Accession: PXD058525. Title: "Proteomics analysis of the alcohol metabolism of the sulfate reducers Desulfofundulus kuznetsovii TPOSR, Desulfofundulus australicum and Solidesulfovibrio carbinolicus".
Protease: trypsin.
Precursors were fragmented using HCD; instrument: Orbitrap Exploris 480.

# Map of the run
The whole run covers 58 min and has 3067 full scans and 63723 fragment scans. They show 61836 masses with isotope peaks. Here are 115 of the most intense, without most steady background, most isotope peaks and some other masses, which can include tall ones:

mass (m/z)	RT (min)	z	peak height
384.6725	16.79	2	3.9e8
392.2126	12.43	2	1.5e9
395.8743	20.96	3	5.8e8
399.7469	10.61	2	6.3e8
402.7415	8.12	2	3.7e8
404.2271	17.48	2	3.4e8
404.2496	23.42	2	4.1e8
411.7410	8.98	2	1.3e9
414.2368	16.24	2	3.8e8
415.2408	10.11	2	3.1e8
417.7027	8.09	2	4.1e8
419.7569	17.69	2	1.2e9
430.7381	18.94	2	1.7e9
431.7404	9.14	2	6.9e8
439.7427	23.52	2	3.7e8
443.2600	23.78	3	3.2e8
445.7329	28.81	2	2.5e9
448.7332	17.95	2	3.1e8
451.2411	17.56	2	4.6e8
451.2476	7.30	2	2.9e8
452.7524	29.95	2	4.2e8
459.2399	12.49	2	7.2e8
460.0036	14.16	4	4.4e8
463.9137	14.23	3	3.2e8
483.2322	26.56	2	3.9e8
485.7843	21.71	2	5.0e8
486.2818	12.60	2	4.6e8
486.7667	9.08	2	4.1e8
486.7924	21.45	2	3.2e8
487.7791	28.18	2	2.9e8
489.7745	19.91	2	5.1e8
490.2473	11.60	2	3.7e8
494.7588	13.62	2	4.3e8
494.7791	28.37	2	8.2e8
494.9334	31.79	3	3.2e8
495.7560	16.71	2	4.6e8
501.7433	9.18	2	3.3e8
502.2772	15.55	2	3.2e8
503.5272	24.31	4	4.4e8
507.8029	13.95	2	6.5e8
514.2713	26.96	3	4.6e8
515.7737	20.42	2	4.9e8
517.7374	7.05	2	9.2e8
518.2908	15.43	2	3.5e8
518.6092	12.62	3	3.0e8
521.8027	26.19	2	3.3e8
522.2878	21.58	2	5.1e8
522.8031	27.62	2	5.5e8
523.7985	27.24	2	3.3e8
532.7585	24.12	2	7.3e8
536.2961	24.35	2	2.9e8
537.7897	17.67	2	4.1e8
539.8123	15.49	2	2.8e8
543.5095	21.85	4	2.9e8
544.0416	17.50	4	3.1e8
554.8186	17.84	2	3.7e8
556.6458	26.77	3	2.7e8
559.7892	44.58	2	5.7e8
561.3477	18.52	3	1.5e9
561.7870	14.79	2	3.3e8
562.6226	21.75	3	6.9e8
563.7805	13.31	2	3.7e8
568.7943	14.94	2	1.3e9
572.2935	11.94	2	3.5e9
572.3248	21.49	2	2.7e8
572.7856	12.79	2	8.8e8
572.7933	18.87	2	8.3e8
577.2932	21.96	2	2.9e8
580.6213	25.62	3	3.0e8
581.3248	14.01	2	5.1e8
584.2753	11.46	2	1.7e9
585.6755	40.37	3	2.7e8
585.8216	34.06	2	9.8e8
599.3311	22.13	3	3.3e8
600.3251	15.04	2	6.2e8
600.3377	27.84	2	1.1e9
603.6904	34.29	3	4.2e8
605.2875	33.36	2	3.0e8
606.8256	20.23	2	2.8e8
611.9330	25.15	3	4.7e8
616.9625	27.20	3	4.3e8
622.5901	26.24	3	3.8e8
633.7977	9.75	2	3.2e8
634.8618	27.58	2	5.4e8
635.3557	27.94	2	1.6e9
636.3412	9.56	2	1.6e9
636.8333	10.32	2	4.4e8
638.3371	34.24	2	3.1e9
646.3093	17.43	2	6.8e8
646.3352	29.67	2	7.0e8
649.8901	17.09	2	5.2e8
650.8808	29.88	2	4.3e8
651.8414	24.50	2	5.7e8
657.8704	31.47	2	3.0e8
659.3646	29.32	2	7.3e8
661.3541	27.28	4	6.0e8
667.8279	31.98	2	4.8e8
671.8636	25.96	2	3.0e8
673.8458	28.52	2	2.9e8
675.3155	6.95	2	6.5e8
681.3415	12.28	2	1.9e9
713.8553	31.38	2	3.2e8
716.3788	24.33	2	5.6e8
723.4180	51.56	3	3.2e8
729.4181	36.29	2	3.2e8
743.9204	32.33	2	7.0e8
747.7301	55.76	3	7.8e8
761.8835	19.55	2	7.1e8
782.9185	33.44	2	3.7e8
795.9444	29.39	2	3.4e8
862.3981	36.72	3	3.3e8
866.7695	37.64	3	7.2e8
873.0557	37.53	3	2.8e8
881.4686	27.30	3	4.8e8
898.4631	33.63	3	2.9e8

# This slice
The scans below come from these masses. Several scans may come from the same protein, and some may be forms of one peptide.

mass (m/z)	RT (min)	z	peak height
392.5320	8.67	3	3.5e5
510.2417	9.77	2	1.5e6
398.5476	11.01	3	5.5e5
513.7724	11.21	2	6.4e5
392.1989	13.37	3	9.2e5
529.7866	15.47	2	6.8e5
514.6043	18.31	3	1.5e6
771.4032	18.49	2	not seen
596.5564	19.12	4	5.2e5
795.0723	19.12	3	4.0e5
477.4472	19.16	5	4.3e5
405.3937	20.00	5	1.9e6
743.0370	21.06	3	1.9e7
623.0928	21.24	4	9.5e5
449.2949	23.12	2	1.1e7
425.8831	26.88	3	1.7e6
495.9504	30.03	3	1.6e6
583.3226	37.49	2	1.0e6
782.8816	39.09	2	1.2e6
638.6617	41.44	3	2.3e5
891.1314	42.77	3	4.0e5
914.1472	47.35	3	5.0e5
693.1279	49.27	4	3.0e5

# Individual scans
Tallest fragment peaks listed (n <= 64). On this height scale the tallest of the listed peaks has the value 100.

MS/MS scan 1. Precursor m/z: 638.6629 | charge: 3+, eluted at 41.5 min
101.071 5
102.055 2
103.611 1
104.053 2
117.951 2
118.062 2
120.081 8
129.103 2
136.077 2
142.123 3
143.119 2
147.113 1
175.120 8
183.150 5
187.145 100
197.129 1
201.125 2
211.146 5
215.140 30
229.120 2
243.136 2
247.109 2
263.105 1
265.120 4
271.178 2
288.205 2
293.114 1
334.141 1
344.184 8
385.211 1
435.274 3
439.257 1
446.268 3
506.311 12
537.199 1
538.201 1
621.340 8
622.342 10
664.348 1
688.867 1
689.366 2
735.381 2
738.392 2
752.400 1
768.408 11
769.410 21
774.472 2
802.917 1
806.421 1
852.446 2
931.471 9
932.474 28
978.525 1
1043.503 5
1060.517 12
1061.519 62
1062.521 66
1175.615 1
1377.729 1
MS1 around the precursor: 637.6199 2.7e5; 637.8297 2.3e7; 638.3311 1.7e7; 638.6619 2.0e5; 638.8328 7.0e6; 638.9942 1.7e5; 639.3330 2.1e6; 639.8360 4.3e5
What each peak is: 102.055 Imm-E; 104.053 Imm-M; 118.062 b(2)²⁺; 120.081 Imm-F; 175.120 y(1); 664.348 y(6); 735.381 y(7); 806.421 y(8)
ID: HPTLGSLAAEMAAFDGAVR
Confidence in the match: 75%
Source protein: N-(5'-phosphoribosyl)anthranilate isomerase (trpF, A0A4P6HP00, Solidesulfovibrio carbinolicus), if the peptide is right
Probably mixed in: TIEYFDAFLR, 2+, precursor 637.83. Ions: 215.140 b(2); 288.205 y(2); 344.184 b(3); 435.274 y(3); 506.311 y(4); 621.340 y(5); 768.408 y(6); 931.471 y(7); 1060.517 y(8)

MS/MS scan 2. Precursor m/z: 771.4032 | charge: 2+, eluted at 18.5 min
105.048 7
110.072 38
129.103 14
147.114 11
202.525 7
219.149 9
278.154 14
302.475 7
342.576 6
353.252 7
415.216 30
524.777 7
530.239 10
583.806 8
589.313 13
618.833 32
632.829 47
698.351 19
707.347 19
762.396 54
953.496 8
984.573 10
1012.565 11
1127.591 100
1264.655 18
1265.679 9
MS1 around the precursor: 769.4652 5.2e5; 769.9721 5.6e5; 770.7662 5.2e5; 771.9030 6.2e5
What each peak is: 110.072 Imm-H; 129.103 y(1)-H2O; 147.114 y(1); 219.149 a(2); 278.154 y(2); 415.216 y(3); 530.239 y(4); 583.806 y(10)²⁺; 589.313 b(5); 632.829 b(11)²⁺; 698.351 b(12)²⁺; 762.396 parent-H2O²⁺; 953.496 y(8); 984.573 a(9); 1012.565 b(9); 1127.591 b(10); 1264.655 b(11)
ID: VFEGRPNIVDHMK
Confidence in the match: 99%
Source protein: Carbamoyl phosphate synthase large chain (carB, A0A4P6HKI8, Solidesulfovibrio carbinolicus)

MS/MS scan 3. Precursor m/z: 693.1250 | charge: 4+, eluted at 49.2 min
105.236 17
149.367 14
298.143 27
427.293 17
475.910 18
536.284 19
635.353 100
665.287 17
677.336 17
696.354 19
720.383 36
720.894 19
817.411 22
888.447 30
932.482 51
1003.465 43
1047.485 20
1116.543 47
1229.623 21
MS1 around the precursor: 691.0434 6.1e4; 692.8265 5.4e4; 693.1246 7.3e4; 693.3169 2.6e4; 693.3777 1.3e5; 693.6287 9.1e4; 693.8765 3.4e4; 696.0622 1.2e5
What each peak is: 536.284 b(5); 635.353 b(6); 720.383 y(13)²⁺; 817.411 y(7); 888.447 y(8); 932.482 b(9); 1003.465 y(9); 1116.543 y(10); 1229.623 y(11)
ID: HLLDGVPAELGLDPLLLDATDAAFHR
Confidence in the match: 90%
Source protein: Sugar phosphate isomerase/epimerase (C3Y92_19910, A0A4P6HT77, Solidesulfovibrio carbinolicus)

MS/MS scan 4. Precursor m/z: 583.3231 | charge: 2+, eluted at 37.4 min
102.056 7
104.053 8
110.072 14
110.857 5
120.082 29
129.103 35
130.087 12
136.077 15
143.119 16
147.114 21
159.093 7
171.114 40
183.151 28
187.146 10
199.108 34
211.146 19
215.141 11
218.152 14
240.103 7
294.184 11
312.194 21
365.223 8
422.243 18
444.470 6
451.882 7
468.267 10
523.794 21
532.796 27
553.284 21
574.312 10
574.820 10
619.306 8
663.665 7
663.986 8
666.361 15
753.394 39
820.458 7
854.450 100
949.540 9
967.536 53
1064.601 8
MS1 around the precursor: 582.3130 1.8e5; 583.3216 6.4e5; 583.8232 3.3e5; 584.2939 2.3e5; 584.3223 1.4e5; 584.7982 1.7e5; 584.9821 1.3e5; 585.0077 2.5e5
What each peak is: 104.053 Imm-M; 120.082 Imm-F; 129.103 y(1)-H2O; 130.087 y(1)-NH3; 147.114 y(1); 171.114 a(2); 183.151 PL-CO internal; 187.146 LT-CO internal; 199.108 b(2); 211.146 PL internal; 215.141 LT internal; 218.152 y(2); 294.184 b(3)-H2O; 312.194 b(3); 365.223 y(3); 422.243 y(4); 523.794 y(10)-H2O²⁺; 532.796 y(10)²⁺; 553.284 y(5); 574.312 parent-H2O²⁺; 574.820 parent-H2O²⁺ 13C; 666.361 y(6); 753.394 y(7); 854.450 y(8); 967.536 y(9); 1064.601 y(10)
ID: TPLTSIMGFAK
Confidence in the match: 99%
Source protein: histidine kinase (C3Y92_03160, A0A4V0YQH2, Solidesulfovibrio carbinolicus)

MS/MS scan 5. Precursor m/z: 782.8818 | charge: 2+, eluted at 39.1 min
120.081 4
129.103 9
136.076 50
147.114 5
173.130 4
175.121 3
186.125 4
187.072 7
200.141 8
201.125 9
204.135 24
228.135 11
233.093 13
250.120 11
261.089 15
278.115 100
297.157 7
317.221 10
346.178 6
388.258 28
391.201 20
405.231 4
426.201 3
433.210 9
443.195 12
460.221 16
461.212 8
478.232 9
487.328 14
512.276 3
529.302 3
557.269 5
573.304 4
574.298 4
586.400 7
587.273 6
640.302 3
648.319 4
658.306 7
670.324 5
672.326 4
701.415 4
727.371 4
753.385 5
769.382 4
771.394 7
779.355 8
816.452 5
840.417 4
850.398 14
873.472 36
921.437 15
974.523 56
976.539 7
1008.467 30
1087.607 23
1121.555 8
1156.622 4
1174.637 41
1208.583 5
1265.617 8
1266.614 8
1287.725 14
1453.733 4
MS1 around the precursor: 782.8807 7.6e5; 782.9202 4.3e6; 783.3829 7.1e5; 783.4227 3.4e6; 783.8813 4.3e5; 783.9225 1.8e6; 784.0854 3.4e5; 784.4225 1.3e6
What each peak is: 175.121 y(1); 187.072 b(2); 405.231 y(3); 426.201 b(5)-H2O; 648.319 y(5); 779.355 y(6); 850.398 y(7); 921.437 y(8); 1008.467 y(9); 1121.555 y(10); 1208.583 y(11); 1265.617 y(12); 1266.614 y(12) 13C
ID: GELGSLSAAMQDMVR
Confidence in the match: 90%
Source protein: histidine kinase (C3Y92_03160, A0A4V0YQH2, Solidesulfovibrio carbinolicus)
Probably mixed in: YNLSLTGDDVVALGK, 2+, precursor 782.92. Ions: 147.114 y(1); 204.135 y(2); 278.115 b(2); 317.221 y(3); 388.258 y(4); 391.201 b(3); 478.232 b(4); 487.328 y(5); 586.400 y(6); 816.452 y(8); 873.472 y(9); 974.523 y(10); 1087.607 y(11); 1174.637 y(12); 1287.725 y(13)

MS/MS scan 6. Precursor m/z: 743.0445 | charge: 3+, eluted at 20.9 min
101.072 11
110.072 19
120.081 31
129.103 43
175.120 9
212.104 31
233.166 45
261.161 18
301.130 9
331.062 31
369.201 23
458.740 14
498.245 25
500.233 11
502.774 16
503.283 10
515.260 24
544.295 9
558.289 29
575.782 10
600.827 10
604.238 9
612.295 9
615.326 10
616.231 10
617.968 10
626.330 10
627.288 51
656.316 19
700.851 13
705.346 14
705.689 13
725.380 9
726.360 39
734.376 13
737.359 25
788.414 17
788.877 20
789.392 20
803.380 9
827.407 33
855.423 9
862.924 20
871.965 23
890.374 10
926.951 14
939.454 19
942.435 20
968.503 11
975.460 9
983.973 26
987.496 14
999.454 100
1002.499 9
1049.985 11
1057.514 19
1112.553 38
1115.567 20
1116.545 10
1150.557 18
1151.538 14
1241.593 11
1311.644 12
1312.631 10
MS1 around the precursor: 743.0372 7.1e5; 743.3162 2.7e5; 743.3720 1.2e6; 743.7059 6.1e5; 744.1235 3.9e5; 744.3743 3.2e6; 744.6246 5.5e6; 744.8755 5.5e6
What each peak is: 101.072 Imm-Q; 110.072 Imm-H; 120.081 Imm-F; 175.120 y(1); 233.166 a(2); 261.161 b(2); 369.201 y(3); 458.740 b(7)²⁺; 498.245 y(4); 500.233 y(9)²⁺; 558.289 b(9)²⁺; 612.295 y(11)-NH3²⁺; 627.288 y(5); 656.316 y(12)²⁺; 700.851 b(12)²⁺; 705.346 y(18)³⁺; 726.360 y(6); 737.359 parent-NH3³⁺; 788.414 b(6); 788.877 y(14)²⁺; 827.407 y(7); 942.435 y(8); 975.460 y(17)-NH3²⁺; 983.973 y(17)²⁺; 987.496 b(8); 999.454 y(9); 1057.514 y(18)²⁺; 1112.553 y(10); 1115.567 b(9); 1311.644 y(12)
ID: IFDKFHQAQLGDTVEEHGR
Confidence in the match: 90%
Source protein: histidine kinase (C3Y92_03160, A0A4V0YQH2, Solidesulfovibrio carbinolicus)

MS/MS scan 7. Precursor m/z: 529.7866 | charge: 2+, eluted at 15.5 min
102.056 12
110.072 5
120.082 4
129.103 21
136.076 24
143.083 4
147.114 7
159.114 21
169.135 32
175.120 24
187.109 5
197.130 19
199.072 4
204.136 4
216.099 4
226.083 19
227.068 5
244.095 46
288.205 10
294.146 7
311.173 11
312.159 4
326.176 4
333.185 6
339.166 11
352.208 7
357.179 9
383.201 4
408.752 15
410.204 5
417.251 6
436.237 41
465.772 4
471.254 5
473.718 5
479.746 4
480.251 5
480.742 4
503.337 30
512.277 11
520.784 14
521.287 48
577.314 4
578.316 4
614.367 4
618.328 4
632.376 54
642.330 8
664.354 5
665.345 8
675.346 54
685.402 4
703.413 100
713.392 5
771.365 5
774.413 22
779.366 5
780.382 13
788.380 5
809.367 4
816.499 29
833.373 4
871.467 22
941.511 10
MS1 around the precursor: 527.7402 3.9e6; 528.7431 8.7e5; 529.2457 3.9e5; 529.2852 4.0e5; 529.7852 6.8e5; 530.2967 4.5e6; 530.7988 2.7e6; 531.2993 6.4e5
What each peak is: 102.056 Imm-E; 175.120 y(1); 288.205 y(2); 417.251 y(3); 520.784 parent-H2O²⁺; 642.330 b(5); 771.365 b(6); 774.413 y(6)
ID: QRLEDELR
Confidence in the match: 25%
Source protein: histidine kinase (C3Y92_03160, A0A4V0YQH2, Solidesulfovibrio carbinolicus), if the peptide is right
Probably mixed in: ENIAESLKR, 2+, precursor 530.30. Ions: 244.095 b(2); 357.179 b(3); 503.337 y(4); 632.376 y(5); 703.413 y(6); 816.499 y(7)

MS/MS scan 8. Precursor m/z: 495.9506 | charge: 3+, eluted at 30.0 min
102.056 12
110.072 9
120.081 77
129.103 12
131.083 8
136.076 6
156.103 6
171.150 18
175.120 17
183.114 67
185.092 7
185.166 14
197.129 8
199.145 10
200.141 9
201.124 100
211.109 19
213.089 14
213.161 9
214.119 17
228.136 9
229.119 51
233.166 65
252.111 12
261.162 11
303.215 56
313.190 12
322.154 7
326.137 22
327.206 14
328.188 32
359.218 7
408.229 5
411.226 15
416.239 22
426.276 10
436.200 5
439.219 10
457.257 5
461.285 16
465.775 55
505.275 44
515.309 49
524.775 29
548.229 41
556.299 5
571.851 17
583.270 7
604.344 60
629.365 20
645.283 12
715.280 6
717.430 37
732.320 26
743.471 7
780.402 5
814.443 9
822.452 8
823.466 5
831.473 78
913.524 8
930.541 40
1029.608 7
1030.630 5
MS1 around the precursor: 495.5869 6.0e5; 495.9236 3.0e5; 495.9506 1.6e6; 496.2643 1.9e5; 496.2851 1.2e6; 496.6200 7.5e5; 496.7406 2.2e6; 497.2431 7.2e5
What each peak is: 102.056 a(1); 171.150 VV-CO internal; 175.120 y(1); 185.166 LV-CO internal; 199.145 VV internal; 200.141 NL-CO internal; 201.124 a(2); 211.109 b(2)-H2O; 213.161 LV internal; 214.119 VN internal; 228.136 NL internal; 229.119 b(2); 303.215 y(2); 313.190 VVN internal; 326.137 b(3)-H2O; 327.206 VNL internal; 328.188 VDL internal; 359.218 y(6)²⁺; 416.239 y(7)²⁺; 426.276 LVVN internal; 439.219 b(4)-H2O; 457.257 y(8)-NH3²⁺; 465.775 y(8)²⁺; 505.275 y(4); 515.309 y(9)²⁺; 556.299 b(5); 571.851 y(10)²⁺; 604.344 y(5); 629.365 y(11)²⁺; 717.430 y(6); 814.443 y(7)-NH3; 831.473 y(7); 930.541 y(8); 1029.608 y(9)
ID: EVDLVVNLVSDKR
Confidence in the match: 99%
Source protein: Carbamoyl phosphate synthase large chain (carB, A0A4P6HKI8, Solidesulfovibrio carbinolicus)

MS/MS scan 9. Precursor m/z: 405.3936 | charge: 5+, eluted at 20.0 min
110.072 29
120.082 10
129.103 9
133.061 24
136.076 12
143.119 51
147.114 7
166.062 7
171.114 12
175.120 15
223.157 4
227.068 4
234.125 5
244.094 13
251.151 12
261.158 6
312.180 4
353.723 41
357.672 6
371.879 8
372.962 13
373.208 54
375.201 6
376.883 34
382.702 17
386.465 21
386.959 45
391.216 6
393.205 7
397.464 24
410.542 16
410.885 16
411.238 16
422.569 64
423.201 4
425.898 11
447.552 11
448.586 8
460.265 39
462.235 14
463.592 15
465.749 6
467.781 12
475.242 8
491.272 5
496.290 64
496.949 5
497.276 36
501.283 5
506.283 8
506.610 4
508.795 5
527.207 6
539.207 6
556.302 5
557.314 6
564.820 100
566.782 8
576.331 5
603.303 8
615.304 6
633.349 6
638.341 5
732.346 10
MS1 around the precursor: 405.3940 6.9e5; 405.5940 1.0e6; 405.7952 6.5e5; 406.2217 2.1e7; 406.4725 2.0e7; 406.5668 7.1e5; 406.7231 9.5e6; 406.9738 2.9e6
What each peak is: no assignments
ID: no peptide assigned

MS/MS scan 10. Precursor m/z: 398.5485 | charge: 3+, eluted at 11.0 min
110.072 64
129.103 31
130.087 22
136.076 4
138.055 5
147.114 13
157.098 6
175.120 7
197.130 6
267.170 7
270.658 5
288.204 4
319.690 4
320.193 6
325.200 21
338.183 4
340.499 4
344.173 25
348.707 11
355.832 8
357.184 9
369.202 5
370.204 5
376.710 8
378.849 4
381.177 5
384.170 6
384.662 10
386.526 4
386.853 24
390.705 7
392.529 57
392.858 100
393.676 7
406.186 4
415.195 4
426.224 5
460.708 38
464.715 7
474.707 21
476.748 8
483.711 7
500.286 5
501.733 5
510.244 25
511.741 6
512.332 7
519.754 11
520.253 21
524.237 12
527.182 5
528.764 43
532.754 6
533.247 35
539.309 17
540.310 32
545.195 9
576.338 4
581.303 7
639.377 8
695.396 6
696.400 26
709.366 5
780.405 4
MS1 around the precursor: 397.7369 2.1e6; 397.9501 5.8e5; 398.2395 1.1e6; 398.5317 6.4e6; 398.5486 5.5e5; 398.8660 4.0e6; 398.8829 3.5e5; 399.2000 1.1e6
What each peak is: 136.076 Imm-Y; 175.120 y(1); 338.183 y(2); 390.705 y(6)²⁺; 426.224 y(7)²⁺; 476.748 y(8)²⁺; 581.303 y(4); 709.366 y(5); 780.405 y(6)
ID: QLTAAQDKYR
Confidence in the match: 90%
Source protein: histidine kinase (C3Y92_03160, A0A4V0YQH2, Solidesulfovibrio carbinolicus)

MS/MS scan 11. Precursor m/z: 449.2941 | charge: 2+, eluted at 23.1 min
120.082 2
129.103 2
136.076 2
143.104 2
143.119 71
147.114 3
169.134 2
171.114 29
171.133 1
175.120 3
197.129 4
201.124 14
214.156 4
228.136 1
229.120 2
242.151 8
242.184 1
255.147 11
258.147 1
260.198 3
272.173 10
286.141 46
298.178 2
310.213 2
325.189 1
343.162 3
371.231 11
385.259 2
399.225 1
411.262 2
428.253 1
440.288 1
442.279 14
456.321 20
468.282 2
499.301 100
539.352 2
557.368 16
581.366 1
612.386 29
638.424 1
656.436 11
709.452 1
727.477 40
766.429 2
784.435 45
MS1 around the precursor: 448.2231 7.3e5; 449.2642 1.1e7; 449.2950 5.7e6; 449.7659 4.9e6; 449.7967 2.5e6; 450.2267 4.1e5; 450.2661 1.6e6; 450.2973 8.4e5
What each peak is: 129.103 y(1)-H2O; 143.119 a(2); 147.114 y(1); 171.114 b(2); 214.156 a(3); 242.151 b(3); 260.198 y(2); 298.178 VTP internal; 310.213 PVL internal; 411.262 TPVL internal; 440.288 parent-H2O²⁺; 456.321 y(4); 557.368 y(5); 638.424 y(6)-H2O; 656.436 y(6); 727.477 y(7)
ID: GIAVTPVLK
Confidence in the match: 99%
Source protein: Carbamoyl phosphate synthase large chain (carB, A0A4P6HKI8, Solidesulfovibrio carbinolicus)
Probably mixed in: LGDIGGIPR, 2+, precursor 449.26. Ions: 175.120 y(1); 272.173 y(2); 286.141 b(3); 385.259 y(3); 399.225 b(4); 442.279 y(4); 499.301 y(5); 612.386 y(6); 784.435 y(8)

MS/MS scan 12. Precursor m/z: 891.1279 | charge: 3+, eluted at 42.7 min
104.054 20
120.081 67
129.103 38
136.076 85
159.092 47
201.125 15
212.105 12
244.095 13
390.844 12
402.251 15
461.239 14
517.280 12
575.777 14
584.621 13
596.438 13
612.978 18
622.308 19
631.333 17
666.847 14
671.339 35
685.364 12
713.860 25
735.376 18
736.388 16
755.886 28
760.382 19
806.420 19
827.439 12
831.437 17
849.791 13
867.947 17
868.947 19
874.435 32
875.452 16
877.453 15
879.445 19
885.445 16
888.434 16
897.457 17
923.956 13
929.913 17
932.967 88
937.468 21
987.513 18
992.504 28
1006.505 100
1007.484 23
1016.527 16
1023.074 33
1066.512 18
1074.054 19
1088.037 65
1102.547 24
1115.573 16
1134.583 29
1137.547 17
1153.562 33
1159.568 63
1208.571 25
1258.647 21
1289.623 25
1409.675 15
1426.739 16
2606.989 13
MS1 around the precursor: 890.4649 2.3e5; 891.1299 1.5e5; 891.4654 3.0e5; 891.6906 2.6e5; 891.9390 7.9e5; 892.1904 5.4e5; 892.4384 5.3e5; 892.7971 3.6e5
What each peak is: 104.054 Imm-M; 120.081 Imm-F; 159.092 Imm-W; 244.095 DGA internal; 402.251 y(4); 517.280 y(5); 666.847 b(12)-H2O²⁺; 735.376 y(7); 806.420 y(8); 831.437 y(17)-H2O²⁺; 867.947 b(16)²⁺; 877.453 b(7)-H2O; 885.445 parent-NH3³⁺; 937.468 y(9); 992.504 b(8); 1066.512 y(10); 1137.547 y(11); 1208.571 y(12)
ID: AFWPQKHPTLGSLAAEMAAFDGAVR
Confidence in the match: 90%
Source protein: N-(5'-phosphoribosyl)anthranilate isomerase (trpF, A0A4P6HP00, Solidesulfovibrio carbinolicus)
Probably mixed in: GFREIIDGKHDELPEGAFYMVGDINEAVENAK, 4+, precursor 891.69. Ions: 461.239 y(4); 874.435 y(8); 987.513 y(9); 1102.547 y(10); 1159.568 y(11)

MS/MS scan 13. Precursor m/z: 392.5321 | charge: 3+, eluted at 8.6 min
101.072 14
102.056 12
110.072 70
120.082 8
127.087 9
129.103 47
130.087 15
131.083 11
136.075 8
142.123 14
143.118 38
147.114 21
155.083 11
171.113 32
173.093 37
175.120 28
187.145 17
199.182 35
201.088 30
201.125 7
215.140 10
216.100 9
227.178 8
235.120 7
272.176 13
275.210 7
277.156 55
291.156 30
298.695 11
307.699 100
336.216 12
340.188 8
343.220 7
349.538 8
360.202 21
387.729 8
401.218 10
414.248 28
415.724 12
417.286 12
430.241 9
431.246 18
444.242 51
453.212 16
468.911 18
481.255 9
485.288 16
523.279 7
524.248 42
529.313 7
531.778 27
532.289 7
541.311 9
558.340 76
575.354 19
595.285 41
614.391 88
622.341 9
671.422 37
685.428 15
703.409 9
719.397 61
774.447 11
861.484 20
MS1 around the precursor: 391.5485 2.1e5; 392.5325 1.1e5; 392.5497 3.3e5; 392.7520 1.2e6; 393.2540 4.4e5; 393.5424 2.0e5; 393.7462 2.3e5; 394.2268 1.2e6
What each peak is: 110.072 Imm-H; 136.075 Imm-Y; 175.120 y(1); 291.156 b(5)²⁺; 444.242 b(4); 453.212 y(3); 524.248 y(4); 595.285 y(5)
ID: RMVGHAAYDR
Confidence in the match: 99%
Source protein: Sugar phosphate isomerase/epimerase (C3Y92_19910, A0A4P6HT77, Solidesulfovibrio carbinolicus)
Probably mixed in: AEISAQSAAAKK, 3+, precursor 392.22. Ions: 147.114 y(1); 201.088 b(2); 275.210 y(2); 417.286 y(4); 575.354 y(6); 774.447 y(8); 861.484 y(9)

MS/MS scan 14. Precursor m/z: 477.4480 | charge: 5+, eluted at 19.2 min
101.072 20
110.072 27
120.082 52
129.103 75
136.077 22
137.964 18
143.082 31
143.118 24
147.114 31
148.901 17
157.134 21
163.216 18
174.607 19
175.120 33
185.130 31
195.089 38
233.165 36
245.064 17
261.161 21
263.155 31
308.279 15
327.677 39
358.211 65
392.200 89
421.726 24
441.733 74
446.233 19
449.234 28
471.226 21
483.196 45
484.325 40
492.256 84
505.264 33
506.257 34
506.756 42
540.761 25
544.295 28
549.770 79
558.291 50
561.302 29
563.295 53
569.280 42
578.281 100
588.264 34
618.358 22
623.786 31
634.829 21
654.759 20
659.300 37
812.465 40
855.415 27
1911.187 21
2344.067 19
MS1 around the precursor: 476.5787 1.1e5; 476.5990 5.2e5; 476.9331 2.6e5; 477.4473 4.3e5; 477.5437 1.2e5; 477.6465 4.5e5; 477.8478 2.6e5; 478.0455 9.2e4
Compared with scan 6, this peptide measures about 156.09 Da heavier. Shared peaks include that scan's b(2), b(9)²⁺ and y(1). Moved by the same mass, divided by the ion's charge: that scan's y(9)²⁺ to 578.281 (y(10)²⁺ here).
What each peak is: 101.072 Imm-Q; 110.072 Imm-H; 120.082 Imm-F; 175.120 y(1); 195.089 HG internal; 233.165 a(2); 261.161 b(2); 263.155 y(4)²⁺; 327.677 y(5)²⁺; 392.200 y(6)²⁺; 441.733 y(7)²⁺; 492.256 y(8)²⁺; 540.761 y(9)-H2O²⁺; 549.770 y(9)²⁺; 558.291 b(9)²⁺; 569.280 y(10)-H2O²⁺; 578.281 y(10)²⁺; 634.829 y(11)²⁺
ID: IFDKFHQAQLGDTVEEHGRR
Confidence in the match: 99%
Source protein: histidine kinase (C3Y92_03160, A0A4V0YQH2, Solidesulfovibrio carbinolicus)

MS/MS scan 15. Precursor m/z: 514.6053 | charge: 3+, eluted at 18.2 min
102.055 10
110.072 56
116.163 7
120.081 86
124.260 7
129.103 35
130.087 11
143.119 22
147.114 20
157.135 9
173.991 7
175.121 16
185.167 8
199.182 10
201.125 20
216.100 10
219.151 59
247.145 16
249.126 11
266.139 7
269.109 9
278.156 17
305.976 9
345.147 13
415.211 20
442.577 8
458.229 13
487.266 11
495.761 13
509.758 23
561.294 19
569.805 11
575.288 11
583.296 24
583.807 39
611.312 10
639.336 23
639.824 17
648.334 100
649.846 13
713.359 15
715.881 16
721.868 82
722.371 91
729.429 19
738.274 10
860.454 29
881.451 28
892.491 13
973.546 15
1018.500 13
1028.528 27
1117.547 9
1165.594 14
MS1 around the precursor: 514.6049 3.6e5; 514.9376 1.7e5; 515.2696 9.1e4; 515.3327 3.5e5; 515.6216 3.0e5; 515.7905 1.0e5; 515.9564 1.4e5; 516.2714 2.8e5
The same neutral mass as scan 2, at another charge and at about the same time. The peaks in common include scan 2's y(1), y(2), y(3) and y(10)²⁺.
What each peak is: 102.055 Imm-E; 110.072 Imm-H; 120.081 Imm-F; 129.103 y(1)-H2O; 130.087 y(1)-NH3; 147.114 y(1); 219.151 a(2); 247.145 b(2); 269.109 HM internal; 278.156 y(2); 415.211 y(3); 575.288 y(10)-NH3²⁺; 583.807 y(10)²⁺; 611.312 y(5)-H2O; 639.336 y(11)-H2O²⁺; 639.824 y(11)-NH3²⁺; 648.334 y(11)²⁺; 713.359 y(12)-NH3²⁺; 721.868 y(12)²⁺; 722.371 y(12)²⁺ 13C
ID: VFEGRPNIVDHMK
Confidence in the match: 99%
Source protein: Carbamoyl phosphate synthase large chain (carB, A0A4P6HKI8, Solidesulfovibrio carbinolicus)

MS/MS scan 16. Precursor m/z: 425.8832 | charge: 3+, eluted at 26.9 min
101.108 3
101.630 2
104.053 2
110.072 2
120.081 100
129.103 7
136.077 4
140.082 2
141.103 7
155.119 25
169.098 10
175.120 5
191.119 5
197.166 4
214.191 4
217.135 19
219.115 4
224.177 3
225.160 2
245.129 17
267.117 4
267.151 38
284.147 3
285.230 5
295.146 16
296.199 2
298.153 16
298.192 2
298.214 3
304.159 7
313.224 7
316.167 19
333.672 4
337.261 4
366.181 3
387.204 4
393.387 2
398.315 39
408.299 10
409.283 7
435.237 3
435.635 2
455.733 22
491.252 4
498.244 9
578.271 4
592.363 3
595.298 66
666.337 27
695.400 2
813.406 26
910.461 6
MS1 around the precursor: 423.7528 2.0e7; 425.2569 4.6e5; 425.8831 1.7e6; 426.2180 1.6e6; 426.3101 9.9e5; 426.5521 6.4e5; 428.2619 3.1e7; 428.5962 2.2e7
What each peak is: 110.072 Imm-H; 120.081 Imm-F; 141.103 AP-CO internal; 169.098 AP internal; 175.120 y(1); 191.119 FA-CO internal; 217.135 PF-CO internal; 219.115 FA internal; 245.129 PF internal; 267.151 a(2); 295.146 b(2); 298.153 y(5)²⁺; 304.159 y(8)³⁺; 316.167 FAP internal; 333.672 y(6)²⁺; 366.181 b(3); 387.204 APFA internal; 455.733 y(8)²⁺; 491.252 y(9)²⁺; 498.244 y(4); 578.271 y(5)-NH3; 595.298 y(5); 666.337 y(6); 813.406 y(7); 910.461 y(8)
ID: FFAPFAPGHER
Confidence in the match: 99%
Source protein: histidine kinase (C3Y92_03160, A0A4V0YQH2, Solidesulfovibrio carbinolicus)

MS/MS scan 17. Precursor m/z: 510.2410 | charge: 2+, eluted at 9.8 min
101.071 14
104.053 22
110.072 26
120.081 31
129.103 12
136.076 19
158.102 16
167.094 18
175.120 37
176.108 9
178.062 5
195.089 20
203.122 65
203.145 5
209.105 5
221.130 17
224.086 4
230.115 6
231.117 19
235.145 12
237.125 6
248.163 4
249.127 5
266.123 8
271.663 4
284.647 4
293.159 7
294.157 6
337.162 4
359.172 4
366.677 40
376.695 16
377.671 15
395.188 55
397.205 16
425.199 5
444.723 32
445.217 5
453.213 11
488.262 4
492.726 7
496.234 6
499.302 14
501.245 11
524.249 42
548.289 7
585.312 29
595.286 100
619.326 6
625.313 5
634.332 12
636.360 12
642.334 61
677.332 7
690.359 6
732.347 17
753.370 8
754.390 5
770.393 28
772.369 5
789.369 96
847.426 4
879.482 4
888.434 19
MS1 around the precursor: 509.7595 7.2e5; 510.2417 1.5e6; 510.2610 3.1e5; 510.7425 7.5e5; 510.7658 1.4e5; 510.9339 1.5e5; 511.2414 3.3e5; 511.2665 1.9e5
Compared with scan 13, the neutral mass is about 156.11 Da lighter. Recurring here: scan 13's y(1), y(3), y(4) and y(5).
What each peak is: 104.053 Imm-M; 110.072 Imm-H; 136.076 Imm-Y; 167.094 GH-CO internal; 175.120 y(1); 195.089 GH internal; 203.122 a(2); 209.105 HA internal; 231.117 b(2); 294.157 VGH internal; 337.162 GHAA internal; 366.677 y(6)²⁺; 395.188 y(7)²⁺; 397.205 a(4); 425.199 b(4); 444.723 y(8)²⁺; 453.213 y(3); 496.234 b(5); 524.249 y(4); 595.286 y(5); 732.347 y(6); 789.369 y(7); 888.434 y(8)
ID: MVGHAAYDR
Confidence in the match: 99%
Source protein: Sugar phosphate isomerase/epimerase (C3Y92_19910, A0A4P6HT77, Solidesulfovibrio carbinolicus)
Probably mixed in: FTQGPGNAAR, 2+, precursor 509.76. Ions: 249.127 b(2); 488.262 y(5); 585.312 y(6); 642.334 y(7); 770.393 y(8)

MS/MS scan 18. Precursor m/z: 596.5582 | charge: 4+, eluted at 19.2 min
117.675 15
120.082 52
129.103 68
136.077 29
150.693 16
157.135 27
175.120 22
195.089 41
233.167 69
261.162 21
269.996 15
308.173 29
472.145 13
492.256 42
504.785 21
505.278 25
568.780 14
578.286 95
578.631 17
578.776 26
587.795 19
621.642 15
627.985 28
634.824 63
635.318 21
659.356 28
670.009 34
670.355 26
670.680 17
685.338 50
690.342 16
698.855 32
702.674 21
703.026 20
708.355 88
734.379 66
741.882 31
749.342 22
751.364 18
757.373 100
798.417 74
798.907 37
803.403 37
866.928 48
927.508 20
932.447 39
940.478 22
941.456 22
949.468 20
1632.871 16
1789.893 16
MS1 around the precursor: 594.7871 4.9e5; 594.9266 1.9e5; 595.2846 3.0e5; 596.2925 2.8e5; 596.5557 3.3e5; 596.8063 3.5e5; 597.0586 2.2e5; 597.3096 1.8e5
Same neutral mass as scan 14, in a different charge state and at about the same time. Recurring here: that scan's b(2), y(1), y(8)²⁺, y(10)²⁺ and y(11)²⁺.
What each peak is: 120.082 Imm-F; 175.120 y(1); 195.089 HG internal; 233.167 a(2); 261.162 b(2); 492.256 y(8)²⁺; 578.286 y(10)²⁺; 634.824 y(11)²⁺; 670.009 y(17)³⁺; 690.342 y(12)-NH3²⁺; 698.855 y(12)²⁺; 708.355 y(18)³⁺; 734.379 y(13)²⁺; 751.364 b(13)²⁺; 757.373 y(19)³⁺; 798.417 y(14)²⁺; 866.928 y(15)²⁺; 940.478 y(16)²⁺
ID: IFDKFHQAQLGDTVEEHGRR
Confidence in the match: 99%
Source protein: histidine kinase (C3Y92_03160, A0A4V0YQH2, Solidesulfovibrio carbinolicus)

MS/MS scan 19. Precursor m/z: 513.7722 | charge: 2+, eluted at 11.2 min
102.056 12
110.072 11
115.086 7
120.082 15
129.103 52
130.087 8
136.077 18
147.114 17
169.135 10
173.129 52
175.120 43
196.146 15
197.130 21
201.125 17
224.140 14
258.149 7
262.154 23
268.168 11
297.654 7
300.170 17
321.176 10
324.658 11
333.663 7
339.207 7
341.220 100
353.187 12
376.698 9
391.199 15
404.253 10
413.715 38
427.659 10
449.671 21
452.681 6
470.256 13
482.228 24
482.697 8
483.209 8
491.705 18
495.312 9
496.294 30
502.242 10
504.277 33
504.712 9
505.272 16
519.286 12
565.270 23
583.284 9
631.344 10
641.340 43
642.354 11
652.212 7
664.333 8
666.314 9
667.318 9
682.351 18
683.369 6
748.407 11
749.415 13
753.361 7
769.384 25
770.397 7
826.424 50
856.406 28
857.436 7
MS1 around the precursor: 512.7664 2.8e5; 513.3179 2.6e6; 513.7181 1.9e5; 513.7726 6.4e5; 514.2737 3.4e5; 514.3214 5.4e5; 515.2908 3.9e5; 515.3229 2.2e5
What each peak is: 102.056 Imm-E; 110.072 Imm-H; 173.129 a(2); 175.120 y(1); 201.125 b(2); 258.149 b(3); 262.154 y(2); 321.176 y(5)²⁺; 376.698 y(6)-NH3²⁺; 391.199 y(3); 413.715 y(7)²⁺; 470.256 y(8)²⁺; 504.277 y(4); 641.340 y(5); 826.424 y(7)
ID: SLGQHLESR
Confidence in the match: 99%
Source protein: Uncharacterized protein (C3Y92_20305, A0A4P6HRW7, Solidesulfovibrio carbinolicus)

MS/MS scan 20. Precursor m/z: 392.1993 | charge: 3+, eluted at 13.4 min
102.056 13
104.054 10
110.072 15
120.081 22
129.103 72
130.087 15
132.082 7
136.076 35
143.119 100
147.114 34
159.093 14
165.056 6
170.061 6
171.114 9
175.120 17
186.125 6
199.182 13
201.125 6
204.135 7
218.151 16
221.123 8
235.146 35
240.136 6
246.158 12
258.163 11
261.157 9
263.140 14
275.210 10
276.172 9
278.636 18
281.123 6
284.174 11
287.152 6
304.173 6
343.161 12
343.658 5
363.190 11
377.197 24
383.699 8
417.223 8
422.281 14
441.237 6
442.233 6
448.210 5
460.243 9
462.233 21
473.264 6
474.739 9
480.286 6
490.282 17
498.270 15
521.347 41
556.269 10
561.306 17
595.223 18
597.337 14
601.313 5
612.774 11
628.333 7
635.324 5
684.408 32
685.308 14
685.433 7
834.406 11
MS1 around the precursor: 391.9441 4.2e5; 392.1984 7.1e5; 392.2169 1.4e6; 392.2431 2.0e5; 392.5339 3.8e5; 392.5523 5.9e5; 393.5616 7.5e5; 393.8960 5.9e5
What each peak is: 102.056 Imm-E; 104.054 Imm-M; 110.072 Imm-H; 120.081 Imm-F; 175.120 y(1); 221.123 b(3)²⁺; 246.158 y(2); 278.636 b(4)²⁺; 287.152 b(2)-NH3; 304.173 b(2); 343.161 b(5)²⁺; 377.197 y(3); 441.237 b(3); 490.282 y(4); 556.269 b(4); 601.313 y(5)-H2O; 685.308 b(5)
ID: FRHDELMAR
Confidence in the match: 99%
Source protein: Uncharacterized protein (C3Y92_20305, A0A4P6HRW7, Solidesulfovibrio carbinolicus)

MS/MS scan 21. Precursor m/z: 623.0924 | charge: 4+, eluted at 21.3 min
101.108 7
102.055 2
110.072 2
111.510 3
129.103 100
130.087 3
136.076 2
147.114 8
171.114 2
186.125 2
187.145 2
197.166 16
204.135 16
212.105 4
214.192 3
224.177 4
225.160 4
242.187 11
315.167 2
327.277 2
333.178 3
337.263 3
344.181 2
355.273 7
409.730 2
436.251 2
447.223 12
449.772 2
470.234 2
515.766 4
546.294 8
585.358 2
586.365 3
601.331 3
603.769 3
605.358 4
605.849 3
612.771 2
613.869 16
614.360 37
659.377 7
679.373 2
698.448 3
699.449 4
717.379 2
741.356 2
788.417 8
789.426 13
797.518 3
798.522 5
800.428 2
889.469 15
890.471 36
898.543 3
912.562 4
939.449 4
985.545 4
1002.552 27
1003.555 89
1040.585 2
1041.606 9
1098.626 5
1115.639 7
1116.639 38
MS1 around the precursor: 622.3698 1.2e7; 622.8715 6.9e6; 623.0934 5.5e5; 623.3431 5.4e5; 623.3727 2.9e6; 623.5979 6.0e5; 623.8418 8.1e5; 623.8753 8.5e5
What each peak is: 101.108 Imm-K; 102.055 Imm-E; 110.072 Imm-H; 129.103 y(1)-H2O; 130.087 y(1)-NH3; 147.114 y(1); 409.730 b(8)²⁺; 449.772 y(8)²⁺; 601.331 y(11)²⁺; 614.360 y(5)-NH3; 679.373 y(13)²⁺; 898.543 y(8)
ID: IAKPHGVDLNSGVESSPGLKDLQK
Confidence in the match: 60%
Source protein: N-(5'-phosphoribosyl)anthranilate isomerase (trpF, A0A4P6HP00, Solidesulfovibrio carbinolicus), if the peptide is right
Probably mixed in: KILTELVNEGK, 2+, precursor 622.37. Ions: 204.135 y(2); 242.187 b(2); 333.178 y(3); 355.273 b(3); 447.223 y(4); 546.294 y(5); 659.377 y(6); 698.448 b(6); 788.417 y(7); 797.518 b(7); 889.469 y(8); 1002.552 y(9); 1115.639 y(10)

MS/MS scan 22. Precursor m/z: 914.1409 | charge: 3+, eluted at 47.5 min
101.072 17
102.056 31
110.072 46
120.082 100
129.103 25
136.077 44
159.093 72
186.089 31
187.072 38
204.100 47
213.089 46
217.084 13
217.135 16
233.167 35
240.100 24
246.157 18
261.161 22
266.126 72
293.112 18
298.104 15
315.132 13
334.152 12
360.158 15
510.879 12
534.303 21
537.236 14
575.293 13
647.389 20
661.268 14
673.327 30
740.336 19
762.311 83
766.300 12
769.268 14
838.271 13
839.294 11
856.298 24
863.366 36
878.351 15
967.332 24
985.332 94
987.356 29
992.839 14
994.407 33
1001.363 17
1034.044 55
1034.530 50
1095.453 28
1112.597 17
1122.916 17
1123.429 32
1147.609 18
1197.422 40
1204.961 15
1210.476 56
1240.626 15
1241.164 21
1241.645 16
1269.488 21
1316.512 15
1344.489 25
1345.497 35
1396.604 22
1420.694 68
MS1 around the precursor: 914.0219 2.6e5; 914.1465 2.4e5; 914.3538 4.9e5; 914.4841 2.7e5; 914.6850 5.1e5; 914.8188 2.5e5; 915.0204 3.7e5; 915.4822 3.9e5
What each peak is: 101.072 Imm-Q; 110.072 Imm-H; 120.082 Imm-F; 233.167 a(2); 246.157 y(2); 261.161 b(2); 315.132 ADAG internal; 534.303 PVTVH internal; 575.293 b(6); 647.389 PVTVHL internal; 673.327 y(7); 1034.044 y(19)²⁺; 1147.609 y(22)²⁺; 1240.626 y(24)²⁺; 1420.694 y(13)
ID: LFADAGVPVTVHLPFFDLQPGSADAR
Confidence in the match: 80%
Source protein: Sugar phosphate isomerase/epimerase (C3Y92_19910, A0A4P6HT77, Solidesulfovibrio carbinolicus), if the peptide is right

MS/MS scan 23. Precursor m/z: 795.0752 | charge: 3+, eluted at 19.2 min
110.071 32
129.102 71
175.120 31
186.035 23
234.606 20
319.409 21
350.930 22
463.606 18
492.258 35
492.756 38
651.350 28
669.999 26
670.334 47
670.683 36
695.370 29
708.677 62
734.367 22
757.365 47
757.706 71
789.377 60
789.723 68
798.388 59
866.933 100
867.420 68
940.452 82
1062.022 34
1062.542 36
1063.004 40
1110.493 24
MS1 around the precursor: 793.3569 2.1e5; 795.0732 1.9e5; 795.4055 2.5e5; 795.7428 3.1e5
Same neutral mass as scan 18, in a different charge state and at about the same time. The peaks in common include scan 18's y(1), y(8)²⁺, y(13)²⁺ and y(15)²⁺.
What each peak is: 110.071 Imm-H; 175.120 y(1); 492.258 y(8)²⁺; 492.756 y(8)²⁺ 13C; 651.350 b(5); 734.367 y(13)²⁺; 789.377 parent-NH3³⁺; 798.388 y(14)²⁺; 866.933 y(15)²⁺; 940.452 y(16)²⁺; 1062.022 y(18)²⁺
ID: IFDKFHQAQLGDTVEEHGRR
Confidence in the match: 90%
Source protein: histidine kinase (C3Y92_03160, A0A4V0YQH2, Solidesulfovibrio carbinolicus)

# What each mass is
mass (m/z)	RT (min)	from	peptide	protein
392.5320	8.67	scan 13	RMVGHAAYDR	Sugar phosphate isomerase/epimerase (A0A4P6HT77)
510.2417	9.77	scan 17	MVGHAAYDR	Sugar phosphate isomerase/epimerase (A0A4P6HT77)
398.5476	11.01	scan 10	QLTAAQDKYR	histidine kinase (A0A4V0YQH2)
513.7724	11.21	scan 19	SLGQHLESR	Uncharacterized protein (A0A4P6HRW7)
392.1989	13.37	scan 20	FRHDELMAR	Uncharacterized protein (A0A4P6HRW7)
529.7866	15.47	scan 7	QRLEDELR (only a guess)	histidine kinase (A0A4V0YQH2), if the peptide is right
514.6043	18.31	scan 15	VFEGRPNIVDHMK	carB
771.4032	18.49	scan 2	VFEGRPNIVDHMK	carB
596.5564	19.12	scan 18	IFDKFHQAQLGDTVEEHGRR	histidine kinase (A0A4V0YQH2)
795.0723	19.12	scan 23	IFDKFHQAQLGDTVEEHGRR	histidine kinase (A0A4V0YQH2)
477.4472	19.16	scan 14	IFDKFHQAQLGDTVEEHGRR	histidine kinase (A0A4V0YQH2)
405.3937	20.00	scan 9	no label	-
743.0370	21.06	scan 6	IFDKFHQAQLGDTVEEHGR	histidine kinase (A0A4V0YQH2)
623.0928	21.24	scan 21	IAKPHGVDLNSGVESSPGLKDLQK (uncertain)	trpF, if the peptide is right
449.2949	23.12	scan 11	GIAVTPVLK	carB
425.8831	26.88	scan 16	FFAPFAPGHER	histidine kinase (A0A4V0YQH2)
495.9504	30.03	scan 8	EVDLVVNLVSDKR	carB
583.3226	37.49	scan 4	TPLTSIMGFAK	histidine kinase (A0A4V0YQH2)
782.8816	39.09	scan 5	GELGSLSAAMQDMVR	histidine kinase (A0A4V0YQH2)
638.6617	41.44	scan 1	HPTLGSLAAEMAAFDGAVR (uncertain)	trpF, if the peptide is right
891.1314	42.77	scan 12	AFWPQKHPTLGSLAAEMAAFDGAVR	trpF
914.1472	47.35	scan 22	LFADAGVPVTVHLPFFDLQPGSADAR (uncertain)	Sugar phosphate isomerase/epimerase (A0A4P6HT77), if the peptide is right
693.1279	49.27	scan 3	HLLDGVPAELGLDPLLLDATDAAFHR	Sugar phosphate isomerase/epimerase (A0A4P6HT77)

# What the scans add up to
- Scans 2, 8, 11 and 15: 3 peptides of Carbamoyl phosphate synthase large chain (carB, A0A4P6HKI8, Solidesulfovibrio carbinolicus). These scans cover residues 989-1010 and 1013-1025 of its 1078 residues.
- Scans 3, 13 and 17: 3 peptides of Sugar phosphate isomerase/epimerase (C3Y92_19910, A0A4P6HT77, Solidesulfovibrio carbinolicus). These scans cover residues 23-48 and 101-110 of its 272 residues. Scan 22 may belong here too.
- Scans 4, 5, 6, 10, 14, 16, 18 and 23: 6 peptides of histidine kinase (C3Y92_03160, A0A4V0YQH2, Solidesulfovibrio carbinolicus). These scans cover residues 213-237, 409-419, 428-438 and 578-597 of its 650 residues. Scan 7 may belong here too.
- Scans 19 and 20: 2 peptides of Uncharacterized protein (C3Y92_20305, A0A4P6HRW7, Solidesulfovibrio carbinolicus). These scans cover residues 197-205 and 474-482 of its 656 residues.